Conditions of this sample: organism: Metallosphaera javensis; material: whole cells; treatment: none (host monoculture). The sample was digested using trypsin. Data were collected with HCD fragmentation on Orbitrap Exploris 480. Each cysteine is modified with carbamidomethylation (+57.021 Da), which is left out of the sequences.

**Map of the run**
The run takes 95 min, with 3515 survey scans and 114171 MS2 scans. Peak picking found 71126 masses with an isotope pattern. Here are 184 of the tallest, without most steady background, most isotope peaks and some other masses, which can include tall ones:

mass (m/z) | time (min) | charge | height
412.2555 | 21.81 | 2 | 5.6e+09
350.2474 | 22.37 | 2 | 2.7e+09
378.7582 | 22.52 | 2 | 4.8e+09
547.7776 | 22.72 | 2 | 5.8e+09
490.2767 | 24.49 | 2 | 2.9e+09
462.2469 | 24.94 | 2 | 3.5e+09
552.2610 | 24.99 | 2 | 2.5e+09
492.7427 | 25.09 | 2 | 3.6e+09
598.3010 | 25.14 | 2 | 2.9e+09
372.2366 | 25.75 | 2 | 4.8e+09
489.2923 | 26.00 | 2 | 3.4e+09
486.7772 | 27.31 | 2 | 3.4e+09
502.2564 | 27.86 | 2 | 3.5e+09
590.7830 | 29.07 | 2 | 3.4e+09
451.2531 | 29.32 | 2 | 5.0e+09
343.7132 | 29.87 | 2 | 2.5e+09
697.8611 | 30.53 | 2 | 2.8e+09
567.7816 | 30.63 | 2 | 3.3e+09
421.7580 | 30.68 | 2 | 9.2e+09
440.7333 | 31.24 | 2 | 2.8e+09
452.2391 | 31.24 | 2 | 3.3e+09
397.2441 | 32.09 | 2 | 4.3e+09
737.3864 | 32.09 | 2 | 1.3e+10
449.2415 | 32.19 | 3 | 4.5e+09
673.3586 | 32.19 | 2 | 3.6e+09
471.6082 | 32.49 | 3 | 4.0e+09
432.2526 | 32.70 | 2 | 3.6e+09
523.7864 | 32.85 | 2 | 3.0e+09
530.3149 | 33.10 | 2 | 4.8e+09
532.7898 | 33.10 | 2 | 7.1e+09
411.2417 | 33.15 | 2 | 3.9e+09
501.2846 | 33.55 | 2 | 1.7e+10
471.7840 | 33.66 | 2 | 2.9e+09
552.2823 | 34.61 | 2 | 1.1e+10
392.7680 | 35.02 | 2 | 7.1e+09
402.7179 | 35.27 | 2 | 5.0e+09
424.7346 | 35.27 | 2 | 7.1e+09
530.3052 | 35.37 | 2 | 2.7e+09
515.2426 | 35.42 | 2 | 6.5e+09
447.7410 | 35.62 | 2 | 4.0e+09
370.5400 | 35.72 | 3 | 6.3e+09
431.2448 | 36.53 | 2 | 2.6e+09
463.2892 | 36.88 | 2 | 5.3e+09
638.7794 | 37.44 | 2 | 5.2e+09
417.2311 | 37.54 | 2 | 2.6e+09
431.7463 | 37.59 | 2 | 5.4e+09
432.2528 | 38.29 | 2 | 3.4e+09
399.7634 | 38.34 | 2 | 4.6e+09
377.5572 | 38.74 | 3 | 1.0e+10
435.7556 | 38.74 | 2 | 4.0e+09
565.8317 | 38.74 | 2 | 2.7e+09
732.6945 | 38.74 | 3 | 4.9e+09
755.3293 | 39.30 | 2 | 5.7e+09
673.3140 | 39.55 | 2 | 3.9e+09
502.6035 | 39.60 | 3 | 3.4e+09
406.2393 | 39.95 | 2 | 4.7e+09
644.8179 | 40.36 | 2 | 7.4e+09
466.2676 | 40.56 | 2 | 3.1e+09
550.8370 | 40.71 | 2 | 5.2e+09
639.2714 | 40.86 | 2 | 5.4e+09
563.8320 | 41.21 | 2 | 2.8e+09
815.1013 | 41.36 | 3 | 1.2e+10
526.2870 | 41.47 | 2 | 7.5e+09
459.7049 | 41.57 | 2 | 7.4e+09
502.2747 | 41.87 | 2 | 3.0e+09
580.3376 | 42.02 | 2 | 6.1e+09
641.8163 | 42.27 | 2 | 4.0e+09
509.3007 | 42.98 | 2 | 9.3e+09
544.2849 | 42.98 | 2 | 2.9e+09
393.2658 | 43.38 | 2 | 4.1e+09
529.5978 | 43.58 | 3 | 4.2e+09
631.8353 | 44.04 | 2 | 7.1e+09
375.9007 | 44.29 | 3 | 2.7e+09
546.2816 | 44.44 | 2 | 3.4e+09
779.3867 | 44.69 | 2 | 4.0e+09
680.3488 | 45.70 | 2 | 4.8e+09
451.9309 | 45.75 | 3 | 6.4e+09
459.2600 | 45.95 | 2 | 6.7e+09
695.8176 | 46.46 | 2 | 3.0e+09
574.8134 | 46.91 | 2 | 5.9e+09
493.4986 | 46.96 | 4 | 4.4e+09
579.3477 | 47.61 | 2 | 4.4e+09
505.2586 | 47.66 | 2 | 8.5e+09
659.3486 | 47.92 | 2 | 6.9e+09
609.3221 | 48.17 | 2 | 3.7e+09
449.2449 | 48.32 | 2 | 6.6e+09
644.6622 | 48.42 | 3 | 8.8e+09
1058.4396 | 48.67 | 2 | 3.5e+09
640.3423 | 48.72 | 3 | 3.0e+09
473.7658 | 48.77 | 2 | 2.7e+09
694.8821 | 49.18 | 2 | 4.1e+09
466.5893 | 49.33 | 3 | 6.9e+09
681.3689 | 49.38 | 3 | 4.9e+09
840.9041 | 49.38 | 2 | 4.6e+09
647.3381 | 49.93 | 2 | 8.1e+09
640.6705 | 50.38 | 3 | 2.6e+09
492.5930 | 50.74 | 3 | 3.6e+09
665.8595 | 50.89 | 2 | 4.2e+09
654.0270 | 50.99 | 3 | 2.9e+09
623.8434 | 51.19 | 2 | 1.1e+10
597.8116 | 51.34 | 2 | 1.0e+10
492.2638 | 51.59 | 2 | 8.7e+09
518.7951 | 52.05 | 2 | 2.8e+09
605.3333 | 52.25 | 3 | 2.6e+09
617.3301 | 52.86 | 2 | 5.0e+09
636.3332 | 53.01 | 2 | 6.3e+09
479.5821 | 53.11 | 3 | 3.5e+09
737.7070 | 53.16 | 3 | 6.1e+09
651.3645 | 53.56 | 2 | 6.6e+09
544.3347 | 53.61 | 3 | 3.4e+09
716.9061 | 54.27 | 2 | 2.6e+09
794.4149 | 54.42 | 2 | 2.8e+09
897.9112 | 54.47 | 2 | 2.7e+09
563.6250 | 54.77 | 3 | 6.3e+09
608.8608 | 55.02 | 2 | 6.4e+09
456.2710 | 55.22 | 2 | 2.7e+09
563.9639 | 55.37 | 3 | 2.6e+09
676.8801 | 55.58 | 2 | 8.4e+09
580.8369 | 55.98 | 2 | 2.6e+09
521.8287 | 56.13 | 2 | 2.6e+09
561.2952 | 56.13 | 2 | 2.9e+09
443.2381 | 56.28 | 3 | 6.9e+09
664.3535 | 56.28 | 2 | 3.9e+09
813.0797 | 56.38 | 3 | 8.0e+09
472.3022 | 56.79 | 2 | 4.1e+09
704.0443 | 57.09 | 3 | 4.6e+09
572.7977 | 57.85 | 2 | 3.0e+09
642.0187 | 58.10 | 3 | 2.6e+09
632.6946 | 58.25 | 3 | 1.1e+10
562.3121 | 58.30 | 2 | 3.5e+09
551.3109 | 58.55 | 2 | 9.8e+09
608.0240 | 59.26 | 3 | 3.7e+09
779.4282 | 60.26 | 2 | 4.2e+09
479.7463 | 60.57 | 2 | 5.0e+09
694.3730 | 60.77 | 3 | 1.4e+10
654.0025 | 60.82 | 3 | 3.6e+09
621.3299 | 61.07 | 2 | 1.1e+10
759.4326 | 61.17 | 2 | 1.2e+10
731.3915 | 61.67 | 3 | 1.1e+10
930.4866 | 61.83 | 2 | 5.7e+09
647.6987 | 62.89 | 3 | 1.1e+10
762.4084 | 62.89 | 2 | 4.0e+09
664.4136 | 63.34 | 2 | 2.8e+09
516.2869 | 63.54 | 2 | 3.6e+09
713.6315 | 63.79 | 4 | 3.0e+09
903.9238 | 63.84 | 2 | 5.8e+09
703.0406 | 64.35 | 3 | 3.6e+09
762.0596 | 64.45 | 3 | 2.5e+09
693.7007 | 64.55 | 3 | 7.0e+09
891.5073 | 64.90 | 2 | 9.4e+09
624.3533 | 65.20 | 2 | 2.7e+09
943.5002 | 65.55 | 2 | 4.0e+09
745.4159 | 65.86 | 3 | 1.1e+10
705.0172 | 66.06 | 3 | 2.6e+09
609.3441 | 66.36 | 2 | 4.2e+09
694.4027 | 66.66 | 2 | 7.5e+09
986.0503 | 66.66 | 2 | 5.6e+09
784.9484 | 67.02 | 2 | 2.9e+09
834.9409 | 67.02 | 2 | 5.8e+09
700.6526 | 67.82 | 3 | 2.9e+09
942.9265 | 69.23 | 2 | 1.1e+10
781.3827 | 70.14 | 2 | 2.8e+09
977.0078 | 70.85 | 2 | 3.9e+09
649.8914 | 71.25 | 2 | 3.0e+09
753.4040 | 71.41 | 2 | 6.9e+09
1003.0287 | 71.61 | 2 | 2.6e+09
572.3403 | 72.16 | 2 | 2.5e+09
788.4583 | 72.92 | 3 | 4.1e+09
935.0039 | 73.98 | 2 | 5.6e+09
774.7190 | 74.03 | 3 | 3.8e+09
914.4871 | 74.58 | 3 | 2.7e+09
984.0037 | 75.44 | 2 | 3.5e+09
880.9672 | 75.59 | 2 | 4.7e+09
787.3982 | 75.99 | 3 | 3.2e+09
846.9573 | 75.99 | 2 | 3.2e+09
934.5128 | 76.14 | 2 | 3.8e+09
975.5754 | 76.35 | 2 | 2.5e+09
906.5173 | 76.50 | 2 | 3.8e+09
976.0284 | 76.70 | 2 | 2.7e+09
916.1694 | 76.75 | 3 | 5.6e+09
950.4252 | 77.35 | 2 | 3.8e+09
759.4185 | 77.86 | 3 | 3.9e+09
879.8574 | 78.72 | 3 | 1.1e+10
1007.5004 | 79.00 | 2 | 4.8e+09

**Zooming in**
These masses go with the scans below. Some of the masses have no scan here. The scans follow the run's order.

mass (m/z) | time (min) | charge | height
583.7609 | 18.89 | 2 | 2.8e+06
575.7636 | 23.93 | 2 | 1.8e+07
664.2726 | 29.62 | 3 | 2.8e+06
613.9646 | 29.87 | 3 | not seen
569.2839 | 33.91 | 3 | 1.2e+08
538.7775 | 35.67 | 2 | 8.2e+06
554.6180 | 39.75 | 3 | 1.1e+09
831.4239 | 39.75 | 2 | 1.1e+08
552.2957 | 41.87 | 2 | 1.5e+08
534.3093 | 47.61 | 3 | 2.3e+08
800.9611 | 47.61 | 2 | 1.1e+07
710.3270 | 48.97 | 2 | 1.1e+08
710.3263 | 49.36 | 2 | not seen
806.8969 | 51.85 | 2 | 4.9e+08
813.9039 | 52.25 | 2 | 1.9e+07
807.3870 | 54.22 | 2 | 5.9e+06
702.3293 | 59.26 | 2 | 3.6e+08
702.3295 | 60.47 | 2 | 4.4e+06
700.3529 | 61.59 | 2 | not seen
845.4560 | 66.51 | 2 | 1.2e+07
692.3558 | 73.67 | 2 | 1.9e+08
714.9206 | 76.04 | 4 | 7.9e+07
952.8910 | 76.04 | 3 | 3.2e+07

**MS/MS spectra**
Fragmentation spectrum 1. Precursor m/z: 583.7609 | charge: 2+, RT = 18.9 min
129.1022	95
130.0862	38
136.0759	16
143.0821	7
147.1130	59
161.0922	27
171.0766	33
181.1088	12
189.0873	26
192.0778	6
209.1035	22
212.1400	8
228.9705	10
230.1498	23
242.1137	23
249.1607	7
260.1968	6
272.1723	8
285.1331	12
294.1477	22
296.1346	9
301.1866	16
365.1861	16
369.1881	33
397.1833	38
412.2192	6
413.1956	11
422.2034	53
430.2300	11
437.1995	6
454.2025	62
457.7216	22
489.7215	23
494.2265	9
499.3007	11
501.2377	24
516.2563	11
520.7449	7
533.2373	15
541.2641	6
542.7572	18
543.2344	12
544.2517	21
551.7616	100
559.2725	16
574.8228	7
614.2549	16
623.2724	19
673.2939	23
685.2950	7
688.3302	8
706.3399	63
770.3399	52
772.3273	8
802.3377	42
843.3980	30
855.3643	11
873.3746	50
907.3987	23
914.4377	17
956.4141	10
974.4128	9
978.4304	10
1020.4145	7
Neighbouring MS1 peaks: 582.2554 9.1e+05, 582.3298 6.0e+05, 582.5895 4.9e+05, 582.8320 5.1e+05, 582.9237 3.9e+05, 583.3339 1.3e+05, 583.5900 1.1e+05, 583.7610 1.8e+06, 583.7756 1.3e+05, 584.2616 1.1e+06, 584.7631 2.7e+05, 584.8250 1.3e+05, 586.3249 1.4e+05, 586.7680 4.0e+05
Ion assignments: 147.1130 y1, 294.1477 y2, 365.1861 y3, 494.2265 y4, 623.2724 y5, 770.3399 y6, 907.3987 y7, 454.2025 y7(2+), 978.4304 y8, 489.7215 y8(2+), 533.2373 y9(2+), 189.0873 b2, 397.1833 b4, 544.2517 b5, 673.2939 b6, 802.3377 b7, 873.3746 b8, 1020.4145 b9, 129.1022 y1-H2O, 130.0862 y1-NH3, 230.1498 y2-CH4SO, 301.1866 y3-CH4SO, 430.2300 y4-CH4SO, 559.2725 y5-CH4SO, 706.3399 y6-CH4SO, 843.3980 y7-CH4SO, 422.2034 y7-CH4SO(2+), 914.4377 y8-CH4SO, 457.7216 y8-CH4SO(2+), 501.2377 y9-CH4SO(2+), 171.0766 b2-H2O, 242.1137 b3-H2O, 855.3643 b8-H2O, 956.4141 b9-CH4SO, 161.0922 a2, 369.1881 a4, 516.2563 a5, 551.7616 precursor-CH4SO(2+), 181.1088 internal AH-CO, 209.1035 internal AH, 285.1331 internal HF, 296.1346 internal SAH
Match: TSAHFEEAM(+15.99)K
P(correct): 0.99

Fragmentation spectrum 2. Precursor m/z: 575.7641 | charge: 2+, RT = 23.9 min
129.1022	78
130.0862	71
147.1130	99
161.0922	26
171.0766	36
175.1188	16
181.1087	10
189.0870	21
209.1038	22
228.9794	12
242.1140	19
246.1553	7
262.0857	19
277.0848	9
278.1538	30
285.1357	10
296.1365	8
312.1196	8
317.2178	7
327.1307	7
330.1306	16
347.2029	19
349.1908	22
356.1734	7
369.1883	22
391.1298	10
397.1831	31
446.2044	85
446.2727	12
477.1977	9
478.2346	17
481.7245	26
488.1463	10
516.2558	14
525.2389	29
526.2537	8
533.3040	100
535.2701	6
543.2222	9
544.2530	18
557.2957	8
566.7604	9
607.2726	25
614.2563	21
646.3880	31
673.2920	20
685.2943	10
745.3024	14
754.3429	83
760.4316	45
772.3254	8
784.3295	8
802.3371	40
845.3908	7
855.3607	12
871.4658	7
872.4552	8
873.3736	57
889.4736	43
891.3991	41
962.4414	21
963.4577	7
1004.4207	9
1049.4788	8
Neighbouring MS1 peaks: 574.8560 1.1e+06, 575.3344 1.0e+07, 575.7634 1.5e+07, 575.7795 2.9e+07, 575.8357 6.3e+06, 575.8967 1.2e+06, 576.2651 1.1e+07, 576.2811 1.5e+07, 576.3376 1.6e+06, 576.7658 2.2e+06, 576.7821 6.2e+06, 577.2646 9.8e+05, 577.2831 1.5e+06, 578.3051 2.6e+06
Against scan 1, this peptide measures about 15.99 Da lighter. The peaks in common include scan 1's b2, b4, b5, b6, b7, b8 and y1. Shifted by that mass: scan 1's b9 to 1004.4207, y2 to 278.1538, y3 to 349.1908, y4 to 478.2346, y5 to 607.2726.
Ion assignments: 147.1130 y1, 278.1538 y2, 349.1908 y3, 478.2346 y4, 607.2726 y5, 754.3429 y6, 891.3991 y7, 446.2044 y7(2+), 962.4414 y8, 481.7245 y8(2+), 1049.4788 y9, 525.2389 y9(2+), 189.0870 b2, 397.1831 b4, 544.2530 b5, 673.2920 b6, 802.3371 b7, 873.3736 b8, 1004.4207 b9, 129.1022 y1-H2O, 130.0862 y1-NH3, 171.0766 b2-H2O, 242.1140 b3-H2O, 784.3295 b7-H2O, 855.3607 b8-H2O, 161.0922 a2, 369.1883 a4, 516.2558 a5, 566.7604 precursor-H2O(2+), 181.1087 internal AH-CO, 209.1038 internal AH, 285.1357 internal HF, 296.1365 internal SAH, 312.1196 internal EEA-H2O, 330.1306 internal EEA, 356.1734 internal AHF, 477.1977 internal FEEA, 543.2222 internal HFEE
Match: TSAHFEEAMK
P(correct): 0.99

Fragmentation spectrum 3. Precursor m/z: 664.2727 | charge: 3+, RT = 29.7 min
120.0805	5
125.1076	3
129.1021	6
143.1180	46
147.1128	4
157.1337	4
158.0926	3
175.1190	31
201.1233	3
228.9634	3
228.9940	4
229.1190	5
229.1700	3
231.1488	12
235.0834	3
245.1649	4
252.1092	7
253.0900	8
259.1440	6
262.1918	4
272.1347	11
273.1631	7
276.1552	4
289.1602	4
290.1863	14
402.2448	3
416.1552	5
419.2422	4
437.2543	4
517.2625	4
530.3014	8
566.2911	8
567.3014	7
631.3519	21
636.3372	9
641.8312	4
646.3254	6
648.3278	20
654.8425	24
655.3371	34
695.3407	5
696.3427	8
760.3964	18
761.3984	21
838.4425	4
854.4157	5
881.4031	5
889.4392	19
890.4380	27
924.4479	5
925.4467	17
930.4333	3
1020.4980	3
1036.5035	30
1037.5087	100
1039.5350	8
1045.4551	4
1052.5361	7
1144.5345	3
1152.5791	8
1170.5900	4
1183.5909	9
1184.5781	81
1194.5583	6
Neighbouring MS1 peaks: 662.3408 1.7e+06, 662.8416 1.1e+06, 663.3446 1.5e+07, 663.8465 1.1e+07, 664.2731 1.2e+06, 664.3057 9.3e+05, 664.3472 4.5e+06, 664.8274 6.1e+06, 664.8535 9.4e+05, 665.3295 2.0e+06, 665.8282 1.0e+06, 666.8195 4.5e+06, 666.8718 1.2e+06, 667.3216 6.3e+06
Ion assignments: no ion series assigned
Match: none found

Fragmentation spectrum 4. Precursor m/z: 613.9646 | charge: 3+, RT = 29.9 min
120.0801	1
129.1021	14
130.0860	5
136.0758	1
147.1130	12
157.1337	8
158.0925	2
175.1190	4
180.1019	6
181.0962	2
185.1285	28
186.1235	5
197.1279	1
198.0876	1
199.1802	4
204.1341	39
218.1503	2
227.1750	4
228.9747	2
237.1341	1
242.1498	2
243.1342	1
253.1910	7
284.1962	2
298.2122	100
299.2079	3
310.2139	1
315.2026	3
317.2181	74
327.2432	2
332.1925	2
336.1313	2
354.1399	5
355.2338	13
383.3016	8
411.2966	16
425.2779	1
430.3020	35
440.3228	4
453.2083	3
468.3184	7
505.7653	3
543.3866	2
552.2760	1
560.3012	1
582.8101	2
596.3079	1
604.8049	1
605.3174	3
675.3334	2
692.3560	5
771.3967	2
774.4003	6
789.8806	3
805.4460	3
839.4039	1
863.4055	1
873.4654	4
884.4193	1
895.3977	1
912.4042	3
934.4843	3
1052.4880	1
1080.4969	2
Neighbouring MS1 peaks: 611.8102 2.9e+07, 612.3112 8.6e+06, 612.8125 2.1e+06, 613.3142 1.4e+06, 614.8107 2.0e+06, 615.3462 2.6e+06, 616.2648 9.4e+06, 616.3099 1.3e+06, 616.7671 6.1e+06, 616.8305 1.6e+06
Ion assignments: 175.1190 y1, 605.3174 y5, 692.3560 y6, 805.4460 y7, 934.4843 y8, 596.3079 y10(2+), 863.4055 y15(2+), 453.2083 b8(2+), 158.0925 y1-NH3, 186.1235 y3-H2O(2+), 675.3334 y6-NH3
Match: LMNSSDEKEISSEITR at M+1
P(correct): 0.85

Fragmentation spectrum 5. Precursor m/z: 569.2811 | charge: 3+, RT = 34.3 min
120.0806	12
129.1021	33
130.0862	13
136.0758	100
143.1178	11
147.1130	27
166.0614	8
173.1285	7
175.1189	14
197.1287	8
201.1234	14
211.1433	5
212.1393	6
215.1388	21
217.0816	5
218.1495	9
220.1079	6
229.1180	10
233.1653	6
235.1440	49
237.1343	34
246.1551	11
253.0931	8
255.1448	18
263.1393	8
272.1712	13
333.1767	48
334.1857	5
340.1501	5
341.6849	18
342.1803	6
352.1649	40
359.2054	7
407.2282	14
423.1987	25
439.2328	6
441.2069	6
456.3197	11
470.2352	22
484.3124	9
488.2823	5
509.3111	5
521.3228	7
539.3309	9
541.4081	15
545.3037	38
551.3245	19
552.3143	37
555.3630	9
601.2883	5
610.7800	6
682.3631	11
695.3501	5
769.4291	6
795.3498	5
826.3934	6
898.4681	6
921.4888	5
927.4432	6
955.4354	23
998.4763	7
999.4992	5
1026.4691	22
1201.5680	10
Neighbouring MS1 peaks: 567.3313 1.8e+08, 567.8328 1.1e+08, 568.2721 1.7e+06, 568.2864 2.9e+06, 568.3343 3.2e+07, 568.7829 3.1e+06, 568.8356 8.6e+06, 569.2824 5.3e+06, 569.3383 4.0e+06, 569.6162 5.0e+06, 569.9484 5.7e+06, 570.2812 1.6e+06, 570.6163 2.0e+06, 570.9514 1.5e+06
Ion assignments: 147.1130 y1, 407.2282 y3, 769.4291 y6, 898.4681 y7, 999.4992 y8, 1201.5680 y10, 601.2883 y10(2+), 263.1393 b2, 129.1021 y1-H2O, 130.0862 y1-NH3, 235.1440 a2, 136.0758 immonium Y
Match: YVEIDSTEAKYPYK
P(correct): 0.99

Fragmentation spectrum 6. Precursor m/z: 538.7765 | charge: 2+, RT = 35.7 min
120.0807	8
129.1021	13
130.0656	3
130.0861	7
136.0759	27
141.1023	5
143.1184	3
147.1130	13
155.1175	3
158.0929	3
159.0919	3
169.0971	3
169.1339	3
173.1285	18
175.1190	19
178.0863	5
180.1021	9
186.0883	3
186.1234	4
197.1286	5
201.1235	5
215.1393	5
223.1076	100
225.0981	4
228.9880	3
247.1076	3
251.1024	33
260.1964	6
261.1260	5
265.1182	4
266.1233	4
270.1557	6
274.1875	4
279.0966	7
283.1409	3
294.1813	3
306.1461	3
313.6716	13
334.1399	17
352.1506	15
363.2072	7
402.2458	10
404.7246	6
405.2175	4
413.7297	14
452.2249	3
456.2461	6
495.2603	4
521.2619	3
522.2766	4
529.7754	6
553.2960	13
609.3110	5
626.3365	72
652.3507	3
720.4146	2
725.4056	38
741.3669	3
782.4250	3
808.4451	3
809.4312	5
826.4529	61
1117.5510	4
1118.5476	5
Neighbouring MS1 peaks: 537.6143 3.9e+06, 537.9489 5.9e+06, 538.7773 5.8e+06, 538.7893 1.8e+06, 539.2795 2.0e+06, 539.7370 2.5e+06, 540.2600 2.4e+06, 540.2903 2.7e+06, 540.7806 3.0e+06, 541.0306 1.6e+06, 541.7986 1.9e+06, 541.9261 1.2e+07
Ion assignments: 175.1190 y1, 274.1875 y2, 402.2458 y3, 270.1557 y4(2+), 626.3365 y5, 313.6716 y5(2+), 725.4056 y6, 363.2072 y6(2+), 826.4529 y7, 413.7297 y7(2+), 495.2603 y8(2+), 251.1024 b2, 352.1506 b3, 158.0929 y1-NH3, 522.2766 y4-NH3, 609.3110 y5-NH3, 808.4451 y7-H2O, 809.4312 y7-NH3, 404.7246 y7-H2O(2+), 405.2175 y7-NH3(2+), 334.1399 b3-H2O, 223.1076 a2, 529.7754 precursor-H2O(2+), 173.1285 internal TV-CO, 201.1235 internal TV, 225.0981 internal SH, 247.1076 internal YT-H2O, 265.1182 internal YT, 266.1233 internal HQ, 452.2249 internal VSHQ, 136.0759 immonium Y
Match: SYTVSHQVR
P(correct): 0.99

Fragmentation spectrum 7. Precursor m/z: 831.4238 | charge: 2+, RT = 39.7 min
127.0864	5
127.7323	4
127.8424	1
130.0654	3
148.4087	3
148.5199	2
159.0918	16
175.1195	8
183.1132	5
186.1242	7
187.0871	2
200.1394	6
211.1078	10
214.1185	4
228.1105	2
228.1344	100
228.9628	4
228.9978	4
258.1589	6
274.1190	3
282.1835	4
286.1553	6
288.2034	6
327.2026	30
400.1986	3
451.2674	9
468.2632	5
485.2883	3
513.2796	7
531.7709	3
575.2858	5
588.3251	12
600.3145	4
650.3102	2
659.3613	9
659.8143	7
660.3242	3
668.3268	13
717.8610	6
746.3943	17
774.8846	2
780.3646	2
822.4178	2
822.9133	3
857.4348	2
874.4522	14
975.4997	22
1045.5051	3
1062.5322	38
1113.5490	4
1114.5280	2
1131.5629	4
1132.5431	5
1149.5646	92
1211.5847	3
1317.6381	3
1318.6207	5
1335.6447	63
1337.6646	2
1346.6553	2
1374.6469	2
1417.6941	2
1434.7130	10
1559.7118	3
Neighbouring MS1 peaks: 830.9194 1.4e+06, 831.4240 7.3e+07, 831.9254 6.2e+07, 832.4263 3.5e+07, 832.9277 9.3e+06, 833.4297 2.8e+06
Ion assignments: 175.1195 y1, 288.2034 y2, 451.2674 y3, 588.3251 y4, 659.3613 y5, 746.3943 y6, 874.4522 y7, 975.4997 y8, 1062.5322 y9, 531.7709 y9(2+), 1149.5646 y10, 575.2858 y10(2+), 1335.6447 y11, 668.3268 y11(2+), 1434.7130 y12, 717.8610 y12(2+), 774.8846 y13(2+), 228.1344 b2, 327.2026 b3, 513.2796 b4, 600.3145 b5, 1211.5847 b11, 1374.6469 b12, 857.4348 y7-NH3, 1045.5051 y9-NH3, 1131.5629 y10-H2O, 1132.5431 y10-NH3, 1317.6381 y11-H2O, 1318.6207 y11-NH3, 659.8143 y11-NH3(2+), 1417.6941 y12-NH3, 211.1078 b2-NH3, 200.1394 a2, 485.2883 a4, 1346.6553 a12, 822.4178 precursor-H2O(2+), 822.9133 precursor-NH3(2+), 186.1242 internal NV-CO, 214.1185 internal NV, 258.1589 internal VW-CO, 274.1190 internal WS, 286.1553 internal VW, 400.1986 internal NVW, 159.0918 immonium W
Match: LNVWSSTQSAHYLR
P(correct): 0.99

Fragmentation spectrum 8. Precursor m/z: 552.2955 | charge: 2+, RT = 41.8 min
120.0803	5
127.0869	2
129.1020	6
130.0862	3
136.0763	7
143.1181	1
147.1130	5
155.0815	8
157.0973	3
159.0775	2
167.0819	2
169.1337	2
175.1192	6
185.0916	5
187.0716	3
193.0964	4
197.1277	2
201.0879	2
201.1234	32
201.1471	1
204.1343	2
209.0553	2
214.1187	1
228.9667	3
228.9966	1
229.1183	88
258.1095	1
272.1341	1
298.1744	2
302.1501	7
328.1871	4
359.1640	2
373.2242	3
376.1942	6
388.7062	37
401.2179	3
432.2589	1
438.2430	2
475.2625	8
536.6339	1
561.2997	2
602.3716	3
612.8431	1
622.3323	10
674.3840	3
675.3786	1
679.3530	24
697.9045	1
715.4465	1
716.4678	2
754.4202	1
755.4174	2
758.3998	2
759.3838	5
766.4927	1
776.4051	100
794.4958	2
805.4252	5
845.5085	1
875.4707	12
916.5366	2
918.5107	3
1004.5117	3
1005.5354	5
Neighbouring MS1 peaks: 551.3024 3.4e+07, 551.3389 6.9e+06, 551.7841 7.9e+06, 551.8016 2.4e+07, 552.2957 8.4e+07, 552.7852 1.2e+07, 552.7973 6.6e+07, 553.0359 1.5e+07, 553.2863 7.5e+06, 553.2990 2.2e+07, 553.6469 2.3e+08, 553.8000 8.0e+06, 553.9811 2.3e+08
Ion assignments: 175.1192 y1, 376.1942 y3, 475.2625 y4, 622.3323 y5, 679.3530 y6, 776.4051 y7, 388.7062 y7(2+), 875.4707 y8, 438.2430 y8(2+), 1004.5117 y9, 229.1183 b2, 328.1871 b3, 272.1341 y2-NH3, 359.1640 y3-NH3, 758.3998 y7-H2O, 759.3838 y7-NH3, 201.1234 a2, 127.0869 internal PG-CO, 155.0815 internal PG, 169.1337 internal VP-CO, 197.1277 internal VP, 302.1501 internal PGF, 401.2179 internal VPGF, 120.0803 immonium F
Match: VEVPGFVSNR
P(correct): 0.99

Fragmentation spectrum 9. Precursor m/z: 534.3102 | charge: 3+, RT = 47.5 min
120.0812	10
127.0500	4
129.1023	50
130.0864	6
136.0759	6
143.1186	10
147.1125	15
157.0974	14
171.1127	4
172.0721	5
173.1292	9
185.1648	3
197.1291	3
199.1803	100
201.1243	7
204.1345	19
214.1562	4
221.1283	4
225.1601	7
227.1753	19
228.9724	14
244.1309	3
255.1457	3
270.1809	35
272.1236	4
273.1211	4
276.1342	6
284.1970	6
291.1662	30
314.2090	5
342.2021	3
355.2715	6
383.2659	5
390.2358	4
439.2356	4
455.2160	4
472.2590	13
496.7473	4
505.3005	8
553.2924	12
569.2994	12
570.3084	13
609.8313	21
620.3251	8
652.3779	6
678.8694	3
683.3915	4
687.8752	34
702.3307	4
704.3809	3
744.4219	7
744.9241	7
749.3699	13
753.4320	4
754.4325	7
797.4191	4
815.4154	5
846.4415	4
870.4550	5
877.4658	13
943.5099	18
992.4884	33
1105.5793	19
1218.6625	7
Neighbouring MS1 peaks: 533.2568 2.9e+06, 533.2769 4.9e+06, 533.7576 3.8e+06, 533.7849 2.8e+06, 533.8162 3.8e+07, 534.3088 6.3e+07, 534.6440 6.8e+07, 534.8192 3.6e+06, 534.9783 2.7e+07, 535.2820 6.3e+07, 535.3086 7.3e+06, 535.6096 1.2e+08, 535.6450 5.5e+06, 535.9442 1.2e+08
Ion assignments: 147.1125 y1, 204.1345 y2, 291.1662 y3, 505.3005 y5, 620.3251 y6, 749.3699 y7, 877.4658 y8, 439.2356 y8(2+), 992.4884 y9, 496.7473 y9(2+), 1105.5793 y10, 553.2924 y10(2+), 1218.6625 y11, 609.8313 y11(2+), 687.8752 y13(2+), 744.4219 y14(2+), 227.1753 b2, 284.1970 b3, 383.2659 b4, 129.1023 y1-H2O, 130.0864 y1-NH3, 678.8694 y13-H2O(2+), 199.1803 a2, 355.2715 a4, 143.1186 internal IG-CO, 157.0974 internal GV, 171.1127 internal IG, 173.1292 internal IS-CO, 201.1243 internal IS, 244.1309 internal N(+0.98)K, 270.1809 internal IGV, 342.2021 internal LLN(+0.98), 744.9241 y14(2+) isotope
Match: LIGVLLN(+0.98)KEDTISGK
P(correct): 0.99

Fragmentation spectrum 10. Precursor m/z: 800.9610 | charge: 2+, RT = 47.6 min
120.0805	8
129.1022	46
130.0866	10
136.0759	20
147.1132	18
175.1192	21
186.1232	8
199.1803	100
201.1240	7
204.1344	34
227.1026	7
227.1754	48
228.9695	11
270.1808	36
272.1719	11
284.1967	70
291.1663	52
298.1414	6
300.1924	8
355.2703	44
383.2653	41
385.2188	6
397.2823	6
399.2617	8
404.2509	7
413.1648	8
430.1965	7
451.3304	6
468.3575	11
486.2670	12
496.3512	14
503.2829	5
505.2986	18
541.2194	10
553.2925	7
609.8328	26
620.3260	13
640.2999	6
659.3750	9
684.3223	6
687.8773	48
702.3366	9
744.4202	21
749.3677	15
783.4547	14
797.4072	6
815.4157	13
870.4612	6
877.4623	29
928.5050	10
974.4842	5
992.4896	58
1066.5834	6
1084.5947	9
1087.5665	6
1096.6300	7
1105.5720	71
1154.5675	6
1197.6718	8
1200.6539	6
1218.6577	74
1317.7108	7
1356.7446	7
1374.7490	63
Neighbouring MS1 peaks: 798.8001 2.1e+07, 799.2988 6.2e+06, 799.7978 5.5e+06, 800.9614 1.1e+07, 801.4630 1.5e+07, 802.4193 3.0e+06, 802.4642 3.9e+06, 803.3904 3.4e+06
The same neutral mass as scan 9, in a different charge state and at about the same time. Shared peaks include scan 9's y8, y9, y10, y10(2+), y11, y11(2+), y13(2+) and y14(2+).
Ion assignments: 147.1132 y1, 204.1344 y2, 291.1663 y3, 404.2509 y4, 505.2986 y5, 620.3260 y6, 749.3677 y7, 877.4623 y8, 992.4896 y9, 1105.5720 y10, 553.2925 y10(2+), 1218.6577 y11, 609.8328 y11(2+), 1374.7490 y13, 687.8773 y13(2+), 744.4202 y14(2+), 227.1754 b2, 284.1967 b3, 383.2653 b4, 496.3512 b5, 1096.6300 b10, 1197.6718 b11, 129.1022 y1-H2O, 130.0866 y1-NH3, 186.1232 y2-H2O, 974.4842 y9-H2O, 1087.5665 y10-H2O, 1200.6539 y11-H2O, 1356.7446 y13-H2O, 199.1803 a2, 355.2703 a4, 468.3575 a5, 201.1240 internal IS, 270.1808 internal IGV
Match: LIGVLLN(+0.98)KEDTISGK
P(correct): 0.99

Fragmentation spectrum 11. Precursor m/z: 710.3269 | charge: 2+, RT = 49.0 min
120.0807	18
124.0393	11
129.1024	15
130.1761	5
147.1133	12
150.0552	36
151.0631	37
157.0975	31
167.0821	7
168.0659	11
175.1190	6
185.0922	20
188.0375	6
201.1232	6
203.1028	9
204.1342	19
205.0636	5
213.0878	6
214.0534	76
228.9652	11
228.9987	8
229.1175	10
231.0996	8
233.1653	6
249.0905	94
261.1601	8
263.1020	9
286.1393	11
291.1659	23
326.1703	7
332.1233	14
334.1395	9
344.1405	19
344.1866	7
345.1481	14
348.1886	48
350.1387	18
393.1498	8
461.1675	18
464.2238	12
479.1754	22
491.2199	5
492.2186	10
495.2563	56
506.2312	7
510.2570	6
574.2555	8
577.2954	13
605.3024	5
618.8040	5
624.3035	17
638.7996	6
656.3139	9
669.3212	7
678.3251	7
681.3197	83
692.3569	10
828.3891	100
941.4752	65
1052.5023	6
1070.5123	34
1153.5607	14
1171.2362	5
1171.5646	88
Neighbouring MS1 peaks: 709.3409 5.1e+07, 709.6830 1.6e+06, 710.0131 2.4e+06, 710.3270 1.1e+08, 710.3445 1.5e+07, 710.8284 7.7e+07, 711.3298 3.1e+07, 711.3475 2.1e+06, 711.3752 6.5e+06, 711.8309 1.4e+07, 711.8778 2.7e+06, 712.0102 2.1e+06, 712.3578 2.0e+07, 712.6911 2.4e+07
Ion assignments: 147.1133 y1, 204.1342 y2, 291.1659 y3, 348.1886 y4, 495.2563 y5, 624.3035 y6, 681.3197 y7, 828.3891 y8, 941.4752 y9, 1070.5123 y10, 1171.5646 y11, 249.0905 b2, 350.1387 b3, 479.1754 b4, 129.1024 y1-H2O, 1052.5023 y10-H2O, 1153.5607 y11-H2O, 185.0922 b2-CH4SO, 286.1393 b3-CH4SO, 332.1233 b3-H2O, 461.1675 b4-H2O, 574.2555 b5-H2O, 678.3251 precursor-CH4SO(2+), 203.1028 internal TE-CO, 213.0878 internal TE-H2O, 231.0996 internal TE, 233.1653 internal LF-CO, 261.1601 internal LF, 334.1395 internal FGE, 491.2199 internal M(+15.99)TEL, 120.0807 immonium F
Match: TM(+15.99)TELFGEFGSGK
P(correct): 0.99

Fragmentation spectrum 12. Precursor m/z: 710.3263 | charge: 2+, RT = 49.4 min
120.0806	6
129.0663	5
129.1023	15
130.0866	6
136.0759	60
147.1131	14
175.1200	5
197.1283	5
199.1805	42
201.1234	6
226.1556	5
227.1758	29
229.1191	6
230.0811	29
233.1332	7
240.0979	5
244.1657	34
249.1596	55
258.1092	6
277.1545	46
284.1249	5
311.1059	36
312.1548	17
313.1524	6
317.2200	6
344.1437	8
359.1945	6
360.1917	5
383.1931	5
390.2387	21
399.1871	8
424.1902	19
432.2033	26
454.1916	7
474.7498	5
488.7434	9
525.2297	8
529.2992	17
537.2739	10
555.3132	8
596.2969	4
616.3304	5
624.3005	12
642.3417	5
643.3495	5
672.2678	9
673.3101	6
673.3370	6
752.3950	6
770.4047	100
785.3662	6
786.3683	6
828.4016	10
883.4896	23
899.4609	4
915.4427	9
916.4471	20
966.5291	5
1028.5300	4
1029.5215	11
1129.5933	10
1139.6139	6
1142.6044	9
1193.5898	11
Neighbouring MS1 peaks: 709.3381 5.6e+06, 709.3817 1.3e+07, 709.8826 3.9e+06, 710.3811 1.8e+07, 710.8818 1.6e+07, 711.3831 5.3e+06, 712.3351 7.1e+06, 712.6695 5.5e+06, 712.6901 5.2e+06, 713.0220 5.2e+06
Same precursor as scan 11 and at about the same time. Recurring here: scan 11's y1, y6 and y8.
Ion assignments: 147.1131 y1, 624.3005 y6, 828.4016 y8, 129.1023 y1-H2O, 130.0866 y1-NH3, 120.0806 immonium F
Match: TM(+15.99)TELFGEFGSGK
P(correct): 0.90

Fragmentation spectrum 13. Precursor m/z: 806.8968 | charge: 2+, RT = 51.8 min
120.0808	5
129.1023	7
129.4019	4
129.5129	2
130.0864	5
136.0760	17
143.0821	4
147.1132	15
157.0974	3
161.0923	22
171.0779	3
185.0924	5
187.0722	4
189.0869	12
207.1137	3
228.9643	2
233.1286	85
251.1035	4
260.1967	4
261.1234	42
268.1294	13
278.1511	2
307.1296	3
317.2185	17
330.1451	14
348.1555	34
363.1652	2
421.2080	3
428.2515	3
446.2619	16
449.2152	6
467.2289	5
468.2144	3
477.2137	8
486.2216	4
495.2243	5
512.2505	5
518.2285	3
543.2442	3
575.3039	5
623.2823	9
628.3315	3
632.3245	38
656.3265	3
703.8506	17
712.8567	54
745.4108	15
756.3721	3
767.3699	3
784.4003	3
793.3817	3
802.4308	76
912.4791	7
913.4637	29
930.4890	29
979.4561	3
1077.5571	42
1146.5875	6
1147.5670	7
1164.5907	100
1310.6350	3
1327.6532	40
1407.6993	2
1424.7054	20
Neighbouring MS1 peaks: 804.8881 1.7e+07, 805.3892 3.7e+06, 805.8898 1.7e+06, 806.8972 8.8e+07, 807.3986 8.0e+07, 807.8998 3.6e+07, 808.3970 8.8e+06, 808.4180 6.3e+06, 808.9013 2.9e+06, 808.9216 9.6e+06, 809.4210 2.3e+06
Ion assignments: 147.1132 y1, 260.1967 y2, 317.2185 y3, 446.2619 y4, 575.3039 y5, 632.3245 y6, 745.4108 y7, 802.4308 y8, 930.4890 y9, 1077.5571 y10, 1164.5907 y11, 1327.6532 y12, 1424.7054 y13, 712.8567 y13(2+), 756.3721 y14(2+), 189.0869 b2, 129.1023 y1-H2O, 130.0864 y1-NH3, 428.2515 y4-H2O, 912.4791 y9-H2O, 913.4637 y9-NH3, 1146.5875 y11-H2O, 1147.5670 y11-NH3, 1310.6350 y12-NH3, 703.8506 y13-H2O(2+), 171.0779 b2-H2O, 268.1294 b3-H2O, 518.2285 b5-H2O, 161.0923 a2, 157.0974 internal SP-CO, 185.0924 internal SP, 187.0722 internal GE, 233.1286 internal PY-CO, 251.1035 internal YS, 261.1234 internal PY, 330.1451 internal SPY-H2O, 348.1555 internal SPY, 363.1652 internal SFQ, 495.2243 internal PYSF, 623.2823 internal PYSFQ, 120.0808 immonium F, 136.0760 immonium Y
Match: TSPYSFQGLGEEGLK
P(correct): 0.99

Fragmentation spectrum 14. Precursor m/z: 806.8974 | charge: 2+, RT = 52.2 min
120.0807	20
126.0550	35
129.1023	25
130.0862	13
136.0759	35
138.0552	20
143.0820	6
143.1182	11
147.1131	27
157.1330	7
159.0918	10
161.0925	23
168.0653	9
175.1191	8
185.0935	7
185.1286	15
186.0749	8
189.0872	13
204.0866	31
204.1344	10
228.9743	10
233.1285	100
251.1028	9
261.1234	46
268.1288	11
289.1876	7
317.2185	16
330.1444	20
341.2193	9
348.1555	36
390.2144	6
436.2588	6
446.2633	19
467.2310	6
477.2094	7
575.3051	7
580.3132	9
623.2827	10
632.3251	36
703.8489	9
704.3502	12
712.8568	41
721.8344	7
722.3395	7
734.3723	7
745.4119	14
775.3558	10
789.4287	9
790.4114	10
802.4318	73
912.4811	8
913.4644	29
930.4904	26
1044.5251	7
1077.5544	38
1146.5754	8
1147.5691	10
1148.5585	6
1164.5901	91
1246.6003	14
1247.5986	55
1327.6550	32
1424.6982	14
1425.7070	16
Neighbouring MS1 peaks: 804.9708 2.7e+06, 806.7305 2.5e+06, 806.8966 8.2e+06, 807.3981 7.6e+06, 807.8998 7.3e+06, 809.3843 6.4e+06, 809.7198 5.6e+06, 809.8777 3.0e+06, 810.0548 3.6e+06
The same precursor as scan 13 and at about the same time. Shared peaks include that scan's y7, y8, y9, y10, y11, y12, y13 and y13(2+).
Ion assignments: 147.1131 y1, 317.2185 y3, 446.2633 y4, 575.3051 y5, 632.3251 y6, 745.4119 y7, 802.4318 y8, 930.4904 y9, 1077.5544 y10, 1164.5901 y11, 1327.6550 y12, 1424.6982 y13, 712.8568 y13(2+), 189.0872 b2, 129.1023 y1-H2O, 130.0862 y1-NH3, 912.4811 y9-H2O, 913.4644 y9-NH3, 1146.5754 y11-H2O, 1147.5691 y11-NH3, 703.8489 y13-H2O(2+), 704.3502 y13-NH3(2+), 268.1288 b3-H2O, 161.0925 a2, 185.0935 internal SP, 233.1285 internal PY-CO, 251.1028 internal YS, 261.1234 internal PY, 330.1444 internal SPY-H2O, 348.1555 internal SPY, 623.2827 internal PYSFQ, 120.0807 immonium F, 136.0759 immonium Y, 1425.7070 y13 isotope
Match: TSPYSFQGLGEEGLK
P(correct): 0.99

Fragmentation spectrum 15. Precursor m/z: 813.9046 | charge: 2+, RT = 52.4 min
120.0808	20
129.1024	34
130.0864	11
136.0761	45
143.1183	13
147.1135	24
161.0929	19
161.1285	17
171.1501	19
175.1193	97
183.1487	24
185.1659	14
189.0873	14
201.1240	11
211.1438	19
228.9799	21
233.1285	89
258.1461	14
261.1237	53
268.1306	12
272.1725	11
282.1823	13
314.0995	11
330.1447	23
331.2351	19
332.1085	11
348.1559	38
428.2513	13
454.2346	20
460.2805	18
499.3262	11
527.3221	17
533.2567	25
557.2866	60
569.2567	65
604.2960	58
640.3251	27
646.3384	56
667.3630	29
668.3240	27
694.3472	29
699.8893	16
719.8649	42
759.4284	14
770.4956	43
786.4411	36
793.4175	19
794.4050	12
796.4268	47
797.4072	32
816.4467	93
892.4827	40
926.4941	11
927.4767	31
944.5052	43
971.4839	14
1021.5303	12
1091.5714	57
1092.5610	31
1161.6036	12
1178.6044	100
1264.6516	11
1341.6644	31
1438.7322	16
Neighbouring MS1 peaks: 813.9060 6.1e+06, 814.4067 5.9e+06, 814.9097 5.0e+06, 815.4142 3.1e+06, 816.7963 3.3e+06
Ion assignments: 161.1285 y1, 331.2351 y3, 460.2805 y4, 646.3384 y6, 759.4284 y7, 816.4467 y8, 944.5052 y9, 1091.5714 y10, 1178.6044 y11, 1341.6644 y12, 1438.7322 y13, 719.8649 y13(2+), 189.0873 b2, 143.1183 y1-H2O, 926.4941 y9-H2O, 927.4767 y9-NH3, 268.1306 b3-H2O, 161.0929 a2, 258.1461 a3, 330.1447 internal SPY-H2O, 348.1559 internal SPY, 120.0808 immonium F, 136.0761 immonium Y
Match: TSPYSFQGLGEEGLK(+14.02)
P(correct): 0.35
Not ruled out: TSPYSFQGLGEE(+14.02)GLK (confidence 0.20); TSPYSFQGLGE(+14.02)EGLK (confidence 0.10)

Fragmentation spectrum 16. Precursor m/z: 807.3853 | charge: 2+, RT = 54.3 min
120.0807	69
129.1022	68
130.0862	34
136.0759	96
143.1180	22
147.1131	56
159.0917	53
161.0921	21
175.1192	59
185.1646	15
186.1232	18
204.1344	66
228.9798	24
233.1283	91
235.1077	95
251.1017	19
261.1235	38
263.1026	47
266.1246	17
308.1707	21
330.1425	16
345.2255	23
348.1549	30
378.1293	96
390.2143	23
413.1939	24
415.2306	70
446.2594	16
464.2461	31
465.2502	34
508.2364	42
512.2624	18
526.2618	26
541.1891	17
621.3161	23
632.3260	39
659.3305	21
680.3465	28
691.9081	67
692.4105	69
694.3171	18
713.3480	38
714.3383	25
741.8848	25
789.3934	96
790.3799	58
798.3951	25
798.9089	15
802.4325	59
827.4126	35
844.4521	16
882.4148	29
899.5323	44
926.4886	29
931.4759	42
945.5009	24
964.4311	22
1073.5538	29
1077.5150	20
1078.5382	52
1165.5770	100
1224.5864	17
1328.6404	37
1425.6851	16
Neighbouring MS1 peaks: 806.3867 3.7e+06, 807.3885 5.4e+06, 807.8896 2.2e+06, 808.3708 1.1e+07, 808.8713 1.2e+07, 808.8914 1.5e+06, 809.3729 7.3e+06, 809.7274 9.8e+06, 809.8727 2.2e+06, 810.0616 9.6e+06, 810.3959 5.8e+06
Relative to scan 14, the neutral mass is about 0.98 Da heavier. Shared peaks include scan 14's y1, y4, y6 and y8. Shifted by that mass: that scan's y9 to 931.4759, y10 to 1078.5382, y11 to 1165.5770, y12 to 1328.6404, y13 to 1425.6851.
Ion assignments: 147.1131 y1, 446.2594 y4, 632.3260 y6, 802.4325 y8, 931.4759 y9, 1078.5382 y10, 1165.5770 y11, 1328.6404 y12, 1425.6851 y13, 713.3480 y13(2+), 129.1022 y1-H2O, 130.0862 y1-NH3, 161.0921 a2, 330.1425 internal SPY-H2O, 348.1549 internal SPY, 120.0807 immonium F, 136.0759 immonium Y
Match: TSPYSFQ(+0.98)GLGEEGLK
P(correct): 0.98

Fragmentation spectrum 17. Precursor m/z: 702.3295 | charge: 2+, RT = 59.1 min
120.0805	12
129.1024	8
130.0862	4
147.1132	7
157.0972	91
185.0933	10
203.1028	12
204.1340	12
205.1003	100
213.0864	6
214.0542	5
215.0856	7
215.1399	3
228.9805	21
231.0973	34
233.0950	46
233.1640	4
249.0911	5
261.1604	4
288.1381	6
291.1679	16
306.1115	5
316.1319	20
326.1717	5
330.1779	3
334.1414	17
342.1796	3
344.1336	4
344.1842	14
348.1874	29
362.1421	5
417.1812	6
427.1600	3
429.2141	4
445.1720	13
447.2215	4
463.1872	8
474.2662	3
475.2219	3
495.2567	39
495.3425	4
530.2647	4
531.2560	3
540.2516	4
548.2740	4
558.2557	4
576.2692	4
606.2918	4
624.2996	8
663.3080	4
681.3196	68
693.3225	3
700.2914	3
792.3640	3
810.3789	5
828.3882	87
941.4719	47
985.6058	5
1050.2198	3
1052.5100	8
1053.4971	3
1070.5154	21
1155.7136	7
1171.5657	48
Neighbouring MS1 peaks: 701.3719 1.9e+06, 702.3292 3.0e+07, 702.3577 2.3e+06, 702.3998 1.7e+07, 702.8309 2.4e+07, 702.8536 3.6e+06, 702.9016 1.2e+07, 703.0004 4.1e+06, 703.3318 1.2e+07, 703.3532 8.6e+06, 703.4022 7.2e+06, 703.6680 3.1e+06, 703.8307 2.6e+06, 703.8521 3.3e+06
Compared with scan 12, the neutral mass is about 15.99 Da lighter. Shared peaks include scan 12's y1, y6 and y8.
Ion assignments: 147.1132 y1, 204.1340 y2, 291.1679 y3, 348.1874 y4, 495.2567 y5, 624.2996 y6, 681.3196 y7, 828.3882 y8, 941.4719 y9, 1070.5154 y10, 1171.5657 y11, 233.0950 b2, 334.1414 b3, 463.1872 b4, 576.2692 b5, 129.1024 y1-H2O, 130.0862 y1-NH3, 330.1779 y4-H2O, 606.2918 y6-H2O, 663.3080 y7-H2O, 810.3789 y8-H2O, 1052.5100 y10-H2O, 1053.4971 y10-NH3, 215.0856 b2-H2O, 316.1319 b3-H2O, 445.1720 b4-H2O, 558.2557 b5-H2O, 205.1003 a2, 548.2740 a5, 693.3225 precursor-H2O(2+), 203.1028 internal TE-CO, 213.0864 internal TE-H2O, 231.0973 internal TE, 233.1640 internal LF-CO, 261.1604 internal LF, 326.1717 internal TEL-H2O, 344.1842 internal TEL, 447.2215 internal ELFG, 475.2219 internal MTEL, 120.0805 immonium F
Match: TMTELFGEFGSGK
P(correct): 0.99

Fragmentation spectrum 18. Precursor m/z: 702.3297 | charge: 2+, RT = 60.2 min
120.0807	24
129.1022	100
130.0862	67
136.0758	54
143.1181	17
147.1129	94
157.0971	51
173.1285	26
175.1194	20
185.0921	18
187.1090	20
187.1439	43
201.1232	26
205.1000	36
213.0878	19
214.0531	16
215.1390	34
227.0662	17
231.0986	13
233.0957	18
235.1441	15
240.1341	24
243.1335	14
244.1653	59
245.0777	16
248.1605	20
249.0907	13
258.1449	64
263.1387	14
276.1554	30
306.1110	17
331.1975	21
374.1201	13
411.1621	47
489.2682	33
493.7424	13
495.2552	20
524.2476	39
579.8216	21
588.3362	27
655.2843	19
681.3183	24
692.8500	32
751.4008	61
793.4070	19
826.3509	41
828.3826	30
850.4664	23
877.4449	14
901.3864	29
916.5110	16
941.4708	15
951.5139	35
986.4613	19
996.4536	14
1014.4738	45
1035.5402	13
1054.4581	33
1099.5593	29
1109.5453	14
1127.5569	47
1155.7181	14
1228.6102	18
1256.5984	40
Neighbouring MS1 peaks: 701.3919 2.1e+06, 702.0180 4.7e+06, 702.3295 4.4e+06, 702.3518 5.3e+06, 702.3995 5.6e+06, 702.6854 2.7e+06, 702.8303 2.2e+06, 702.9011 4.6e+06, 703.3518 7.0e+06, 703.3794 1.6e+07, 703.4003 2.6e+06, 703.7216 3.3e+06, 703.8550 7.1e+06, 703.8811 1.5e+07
Same precursor as scan 17. Shared peaks include scan 17's b2, y1, y5, y7, y8 and y9.
Ion assignments: 147.1129 y1, 495.2552 y5, 681.3183 y7, 828.3826 y8, 941.4708 y9, 233.0957 b2, 129.1022 y1-H2O, 130.0862 y1-NH3, 187.1090 y2-NH3, 205.1000 a2, 120.0807 immonium F
Match: TMTELFGEFGSGK
P(correct): 0.99

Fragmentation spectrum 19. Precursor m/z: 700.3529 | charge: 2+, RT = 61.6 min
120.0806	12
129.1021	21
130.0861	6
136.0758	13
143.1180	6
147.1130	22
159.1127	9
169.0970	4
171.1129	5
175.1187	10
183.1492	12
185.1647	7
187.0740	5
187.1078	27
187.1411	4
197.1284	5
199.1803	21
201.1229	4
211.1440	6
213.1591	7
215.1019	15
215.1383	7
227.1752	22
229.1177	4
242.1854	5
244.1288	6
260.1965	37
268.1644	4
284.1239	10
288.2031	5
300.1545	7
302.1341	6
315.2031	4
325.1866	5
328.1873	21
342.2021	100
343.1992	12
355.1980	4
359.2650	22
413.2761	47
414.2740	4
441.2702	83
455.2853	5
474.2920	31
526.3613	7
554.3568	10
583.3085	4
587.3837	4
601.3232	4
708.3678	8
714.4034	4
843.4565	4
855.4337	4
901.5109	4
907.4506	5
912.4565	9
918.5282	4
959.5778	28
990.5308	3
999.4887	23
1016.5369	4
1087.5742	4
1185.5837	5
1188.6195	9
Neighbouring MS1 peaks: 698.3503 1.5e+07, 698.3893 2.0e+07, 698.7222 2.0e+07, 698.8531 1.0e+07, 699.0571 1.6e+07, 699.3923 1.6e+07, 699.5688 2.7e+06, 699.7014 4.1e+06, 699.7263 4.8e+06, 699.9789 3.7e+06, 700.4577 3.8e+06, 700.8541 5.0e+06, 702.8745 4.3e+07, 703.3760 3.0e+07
Ion assignments: 147.1130 y1, 907.4506 y8, 1185.5837 y10, 215.1383 b2, 129.1021 y1-H2O, 130.0861 y1-NH3, 843.4565 y8-CH4SO, 990.5308 y9-CH4SO, 197.1284 b2-H2O, 187.1411 a2, 120.0806 immonium F
Match: LTMFSAIDNLM(+15.99)K
P(correct): 0.90

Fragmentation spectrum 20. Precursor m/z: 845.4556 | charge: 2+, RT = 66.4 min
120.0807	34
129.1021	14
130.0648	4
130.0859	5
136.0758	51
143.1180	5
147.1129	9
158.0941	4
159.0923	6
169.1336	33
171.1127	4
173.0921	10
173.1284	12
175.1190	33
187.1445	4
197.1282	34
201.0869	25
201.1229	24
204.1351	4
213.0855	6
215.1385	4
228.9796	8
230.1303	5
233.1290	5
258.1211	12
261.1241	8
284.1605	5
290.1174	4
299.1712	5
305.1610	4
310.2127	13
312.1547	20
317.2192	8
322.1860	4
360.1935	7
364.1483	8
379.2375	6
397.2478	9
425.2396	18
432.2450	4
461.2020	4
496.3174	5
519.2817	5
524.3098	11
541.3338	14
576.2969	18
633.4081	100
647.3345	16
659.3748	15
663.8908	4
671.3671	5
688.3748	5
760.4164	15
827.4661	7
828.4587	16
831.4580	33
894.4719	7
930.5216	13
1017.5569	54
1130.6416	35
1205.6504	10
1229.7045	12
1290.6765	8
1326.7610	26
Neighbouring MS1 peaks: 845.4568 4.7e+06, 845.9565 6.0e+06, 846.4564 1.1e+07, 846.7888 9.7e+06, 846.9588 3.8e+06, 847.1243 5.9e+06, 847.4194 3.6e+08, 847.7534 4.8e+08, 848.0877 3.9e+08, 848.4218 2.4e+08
Ion assignments: 147.1129 y1, 317.2192 y3, 432.2450 y4, 519.2817 y5, 576.2969 y6, 647.3345 y7, 760.4164 y8, 831.4580 y9, 930.5216 y10, 1017.5569 y11, 1130.6416 y12, 1229.7045 y13, 1326.7610 y14, 663.8908 y14(2+), 201.0869 b2, 364.1483 b3, 461.2020 b4, 129.1021 y1-H2O, 130.0859 y1-NH3, 173.0921 a2, 310.2127 internal PVI, 360.1935 internal YPV, 136.0758 immonium Y
Match: AEYPVISVALAGSDGLK
P(correct): 0.99

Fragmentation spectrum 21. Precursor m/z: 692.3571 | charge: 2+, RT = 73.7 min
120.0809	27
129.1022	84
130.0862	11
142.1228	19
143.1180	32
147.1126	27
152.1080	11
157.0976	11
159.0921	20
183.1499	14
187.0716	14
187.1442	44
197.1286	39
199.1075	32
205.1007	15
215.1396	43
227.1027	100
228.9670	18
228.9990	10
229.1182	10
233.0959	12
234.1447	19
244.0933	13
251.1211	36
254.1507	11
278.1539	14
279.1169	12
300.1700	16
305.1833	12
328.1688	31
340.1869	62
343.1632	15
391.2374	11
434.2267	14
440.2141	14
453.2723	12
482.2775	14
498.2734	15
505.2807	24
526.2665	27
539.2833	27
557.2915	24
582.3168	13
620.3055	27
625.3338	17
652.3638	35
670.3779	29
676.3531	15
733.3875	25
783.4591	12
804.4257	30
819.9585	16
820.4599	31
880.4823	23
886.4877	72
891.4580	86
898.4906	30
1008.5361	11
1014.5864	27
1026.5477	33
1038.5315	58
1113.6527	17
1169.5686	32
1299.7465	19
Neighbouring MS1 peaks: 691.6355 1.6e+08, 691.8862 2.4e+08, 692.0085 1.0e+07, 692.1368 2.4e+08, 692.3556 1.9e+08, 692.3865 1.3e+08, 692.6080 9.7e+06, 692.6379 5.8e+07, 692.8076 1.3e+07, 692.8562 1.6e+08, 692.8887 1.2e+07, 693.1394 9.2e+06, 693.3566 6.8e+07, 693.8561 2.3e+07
Against scan 19, the neutral mass is about 15.99 Da lighter. Shared peaks include that scan's b2 and y1. Moved by the same mass: scan 19's y8 to 891.4580, y10 to 1169.5686.
Ion assignments: 147.1126 y1, 278.1539 y2, 391.2374 y3, 505.2807 y4, 620.3055 y5, 733.3875 y6, 804.4257 y7, 891.4580 y8, 1038.5315 y9, 1169.5686 y10, 215.1396 b2, 129.1022 y1-H2O, 130.0862 y1-NH3, 197.1286 b2-H2O, 328.1688 b3-H2O, 187.1442 a2, 343.1632 internal IDN, 120.0809 immonium F
Match: LTMFSAIDNLMK
P(correct): 0.99
Probably mixed in: EGEKILIDAGVPEIWVKPLLEEASK [z=4] - 187.0716 b2, 234.1447 y2, 305.1833 y3, 434.2267 y4, 557.2915 b5, 670.3779 b6, 676.3531 y6, 783.4591 b7, 886.4877 y8, 898.4906 b8, 1014.5864 y9, 1026.5477 b10, 1113.6527 y10

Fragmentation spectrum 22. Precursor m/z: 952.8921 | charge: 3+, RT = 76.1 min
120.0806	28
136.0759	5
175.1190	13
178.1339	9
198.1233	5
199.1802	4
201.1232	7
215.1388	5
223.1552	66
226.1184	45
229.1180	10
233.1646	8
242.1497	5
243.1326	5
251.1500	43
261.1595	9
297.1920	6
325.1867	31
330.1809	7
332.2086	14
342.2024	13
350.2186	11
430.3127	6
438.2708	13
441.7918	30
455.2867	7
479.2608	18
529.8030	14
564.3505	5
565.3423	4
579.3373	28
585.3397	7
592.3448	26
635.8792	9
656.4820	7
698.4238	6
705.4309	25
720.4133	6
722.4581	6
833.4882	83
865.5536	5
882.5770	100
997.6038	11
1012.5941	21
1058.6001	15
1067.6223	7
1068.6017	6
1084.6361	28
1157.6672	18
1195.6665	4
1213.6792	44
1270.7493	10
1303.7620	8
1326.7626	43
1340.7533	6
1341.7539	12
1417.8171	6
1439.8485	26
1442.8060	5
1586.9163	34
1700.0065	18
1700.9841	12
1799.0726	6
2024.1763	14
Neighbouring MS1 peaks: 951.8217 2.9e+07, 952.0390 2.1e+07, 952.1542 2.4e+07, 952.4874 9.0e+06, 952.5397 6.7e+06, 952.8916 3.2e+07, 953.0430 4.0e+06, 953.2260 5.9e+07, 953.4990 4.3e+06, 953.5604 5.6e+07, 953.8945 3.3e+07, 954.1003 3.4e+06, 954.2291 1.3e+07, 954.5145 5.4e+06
Ion assignments: 175.1190 y1, 1326.7626 y13, 1586.9163 y15, 1700.0065 y16, 1157.6672 b11, 1270.7493 b12, 585.3397 y5-H2O, 698.4238 y6-H2O, 120.0806 immonium F
Match: NISPTLSALFLLLFGVGQLVGILSVER
P(correct): 0.40

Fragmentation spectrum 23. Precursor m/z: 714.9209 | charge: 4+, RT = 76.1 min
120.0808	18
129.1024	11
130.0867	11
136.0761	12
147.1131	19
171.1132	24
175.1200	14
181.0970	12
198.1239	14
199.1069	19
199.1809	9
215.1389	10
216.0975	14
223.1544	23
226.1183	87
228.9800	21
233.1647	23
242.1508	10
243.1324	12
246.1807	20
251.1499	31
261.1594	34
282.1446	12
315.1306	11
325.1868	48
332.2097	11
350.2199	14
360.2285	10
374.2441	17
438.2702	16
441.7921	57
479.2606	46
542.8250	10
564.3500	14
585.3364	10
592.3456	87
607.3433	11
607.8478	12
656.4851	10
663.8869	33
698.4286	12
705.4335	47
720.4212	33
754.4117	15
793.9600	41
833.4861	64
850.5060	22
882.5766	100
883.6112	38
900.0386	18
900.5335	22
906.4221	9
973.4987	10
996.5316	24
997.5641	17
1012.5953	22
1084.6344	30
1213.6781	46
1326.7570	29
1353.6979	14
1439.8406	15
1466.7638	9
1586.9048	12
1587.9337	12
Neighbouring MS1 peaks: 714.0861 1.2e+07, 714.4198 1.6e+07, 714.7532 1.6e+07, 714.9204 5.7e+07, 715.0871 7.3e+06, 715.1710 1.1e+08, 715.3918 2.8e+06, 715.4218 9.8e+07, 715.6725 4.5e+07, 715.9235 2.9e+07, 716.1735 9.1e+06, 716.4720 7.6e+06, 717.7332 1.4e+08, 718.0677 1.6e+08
Ion assignments: no ion series assigned
Match: no confident match

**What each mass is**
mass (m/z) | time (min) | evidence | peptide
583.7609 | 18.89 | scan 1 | TSAHFEEAM(+15.99)K
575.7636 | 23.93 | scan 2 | TSAHFEEAMK
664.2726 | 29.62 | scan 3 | no label
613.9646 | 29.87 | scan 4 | LMNSSDEKEISSEITR at M+1
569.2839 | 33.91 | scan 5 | YVEIDSTEAKYPYK
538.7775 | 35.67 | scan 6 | SYTVSHQVR
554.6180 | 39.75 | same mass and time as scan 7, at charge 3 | LNVWSSTQSAHYLR
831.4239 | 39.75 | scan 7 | LNVWSSTQSAHYLR
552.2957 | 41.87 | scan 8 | VEVPGFVSNR
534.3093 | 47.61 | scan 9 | LIGVLLN(+0.98)KEDTISGK
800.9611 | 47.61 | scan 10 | LIGVLLN(+0.98)KEDTISGK
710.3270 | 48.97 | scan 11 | TM(+15.99)TELFGEFGSGK
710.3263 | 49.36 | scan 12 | TM(+15.99)TELFGEFGSGK
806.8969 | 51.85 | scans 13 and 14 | TSPYSFQGLGEEGLK
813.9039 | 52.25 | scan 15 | TSPYSFQGLGEEGLK(+14.02) (only a guess)
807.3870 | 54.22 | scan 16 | TSPYSFQ(+0.98)GLGEEGLK
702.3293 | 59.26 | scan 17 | TMTELFGEFGSGK
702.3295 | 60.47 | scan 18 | TMTELFGEFGSGK
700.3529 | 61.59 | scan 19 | LTMFSAIDNLM(+15.99)K
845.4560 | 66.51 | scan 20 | AEYPVISVALAGSDGLK
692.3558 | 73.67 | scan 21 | LTMFSAIDNLMK
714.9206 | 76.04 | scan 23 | no label
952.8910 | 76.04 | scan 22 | NISPTLSALFLLLFGVGQLVGILSVER (only a guess)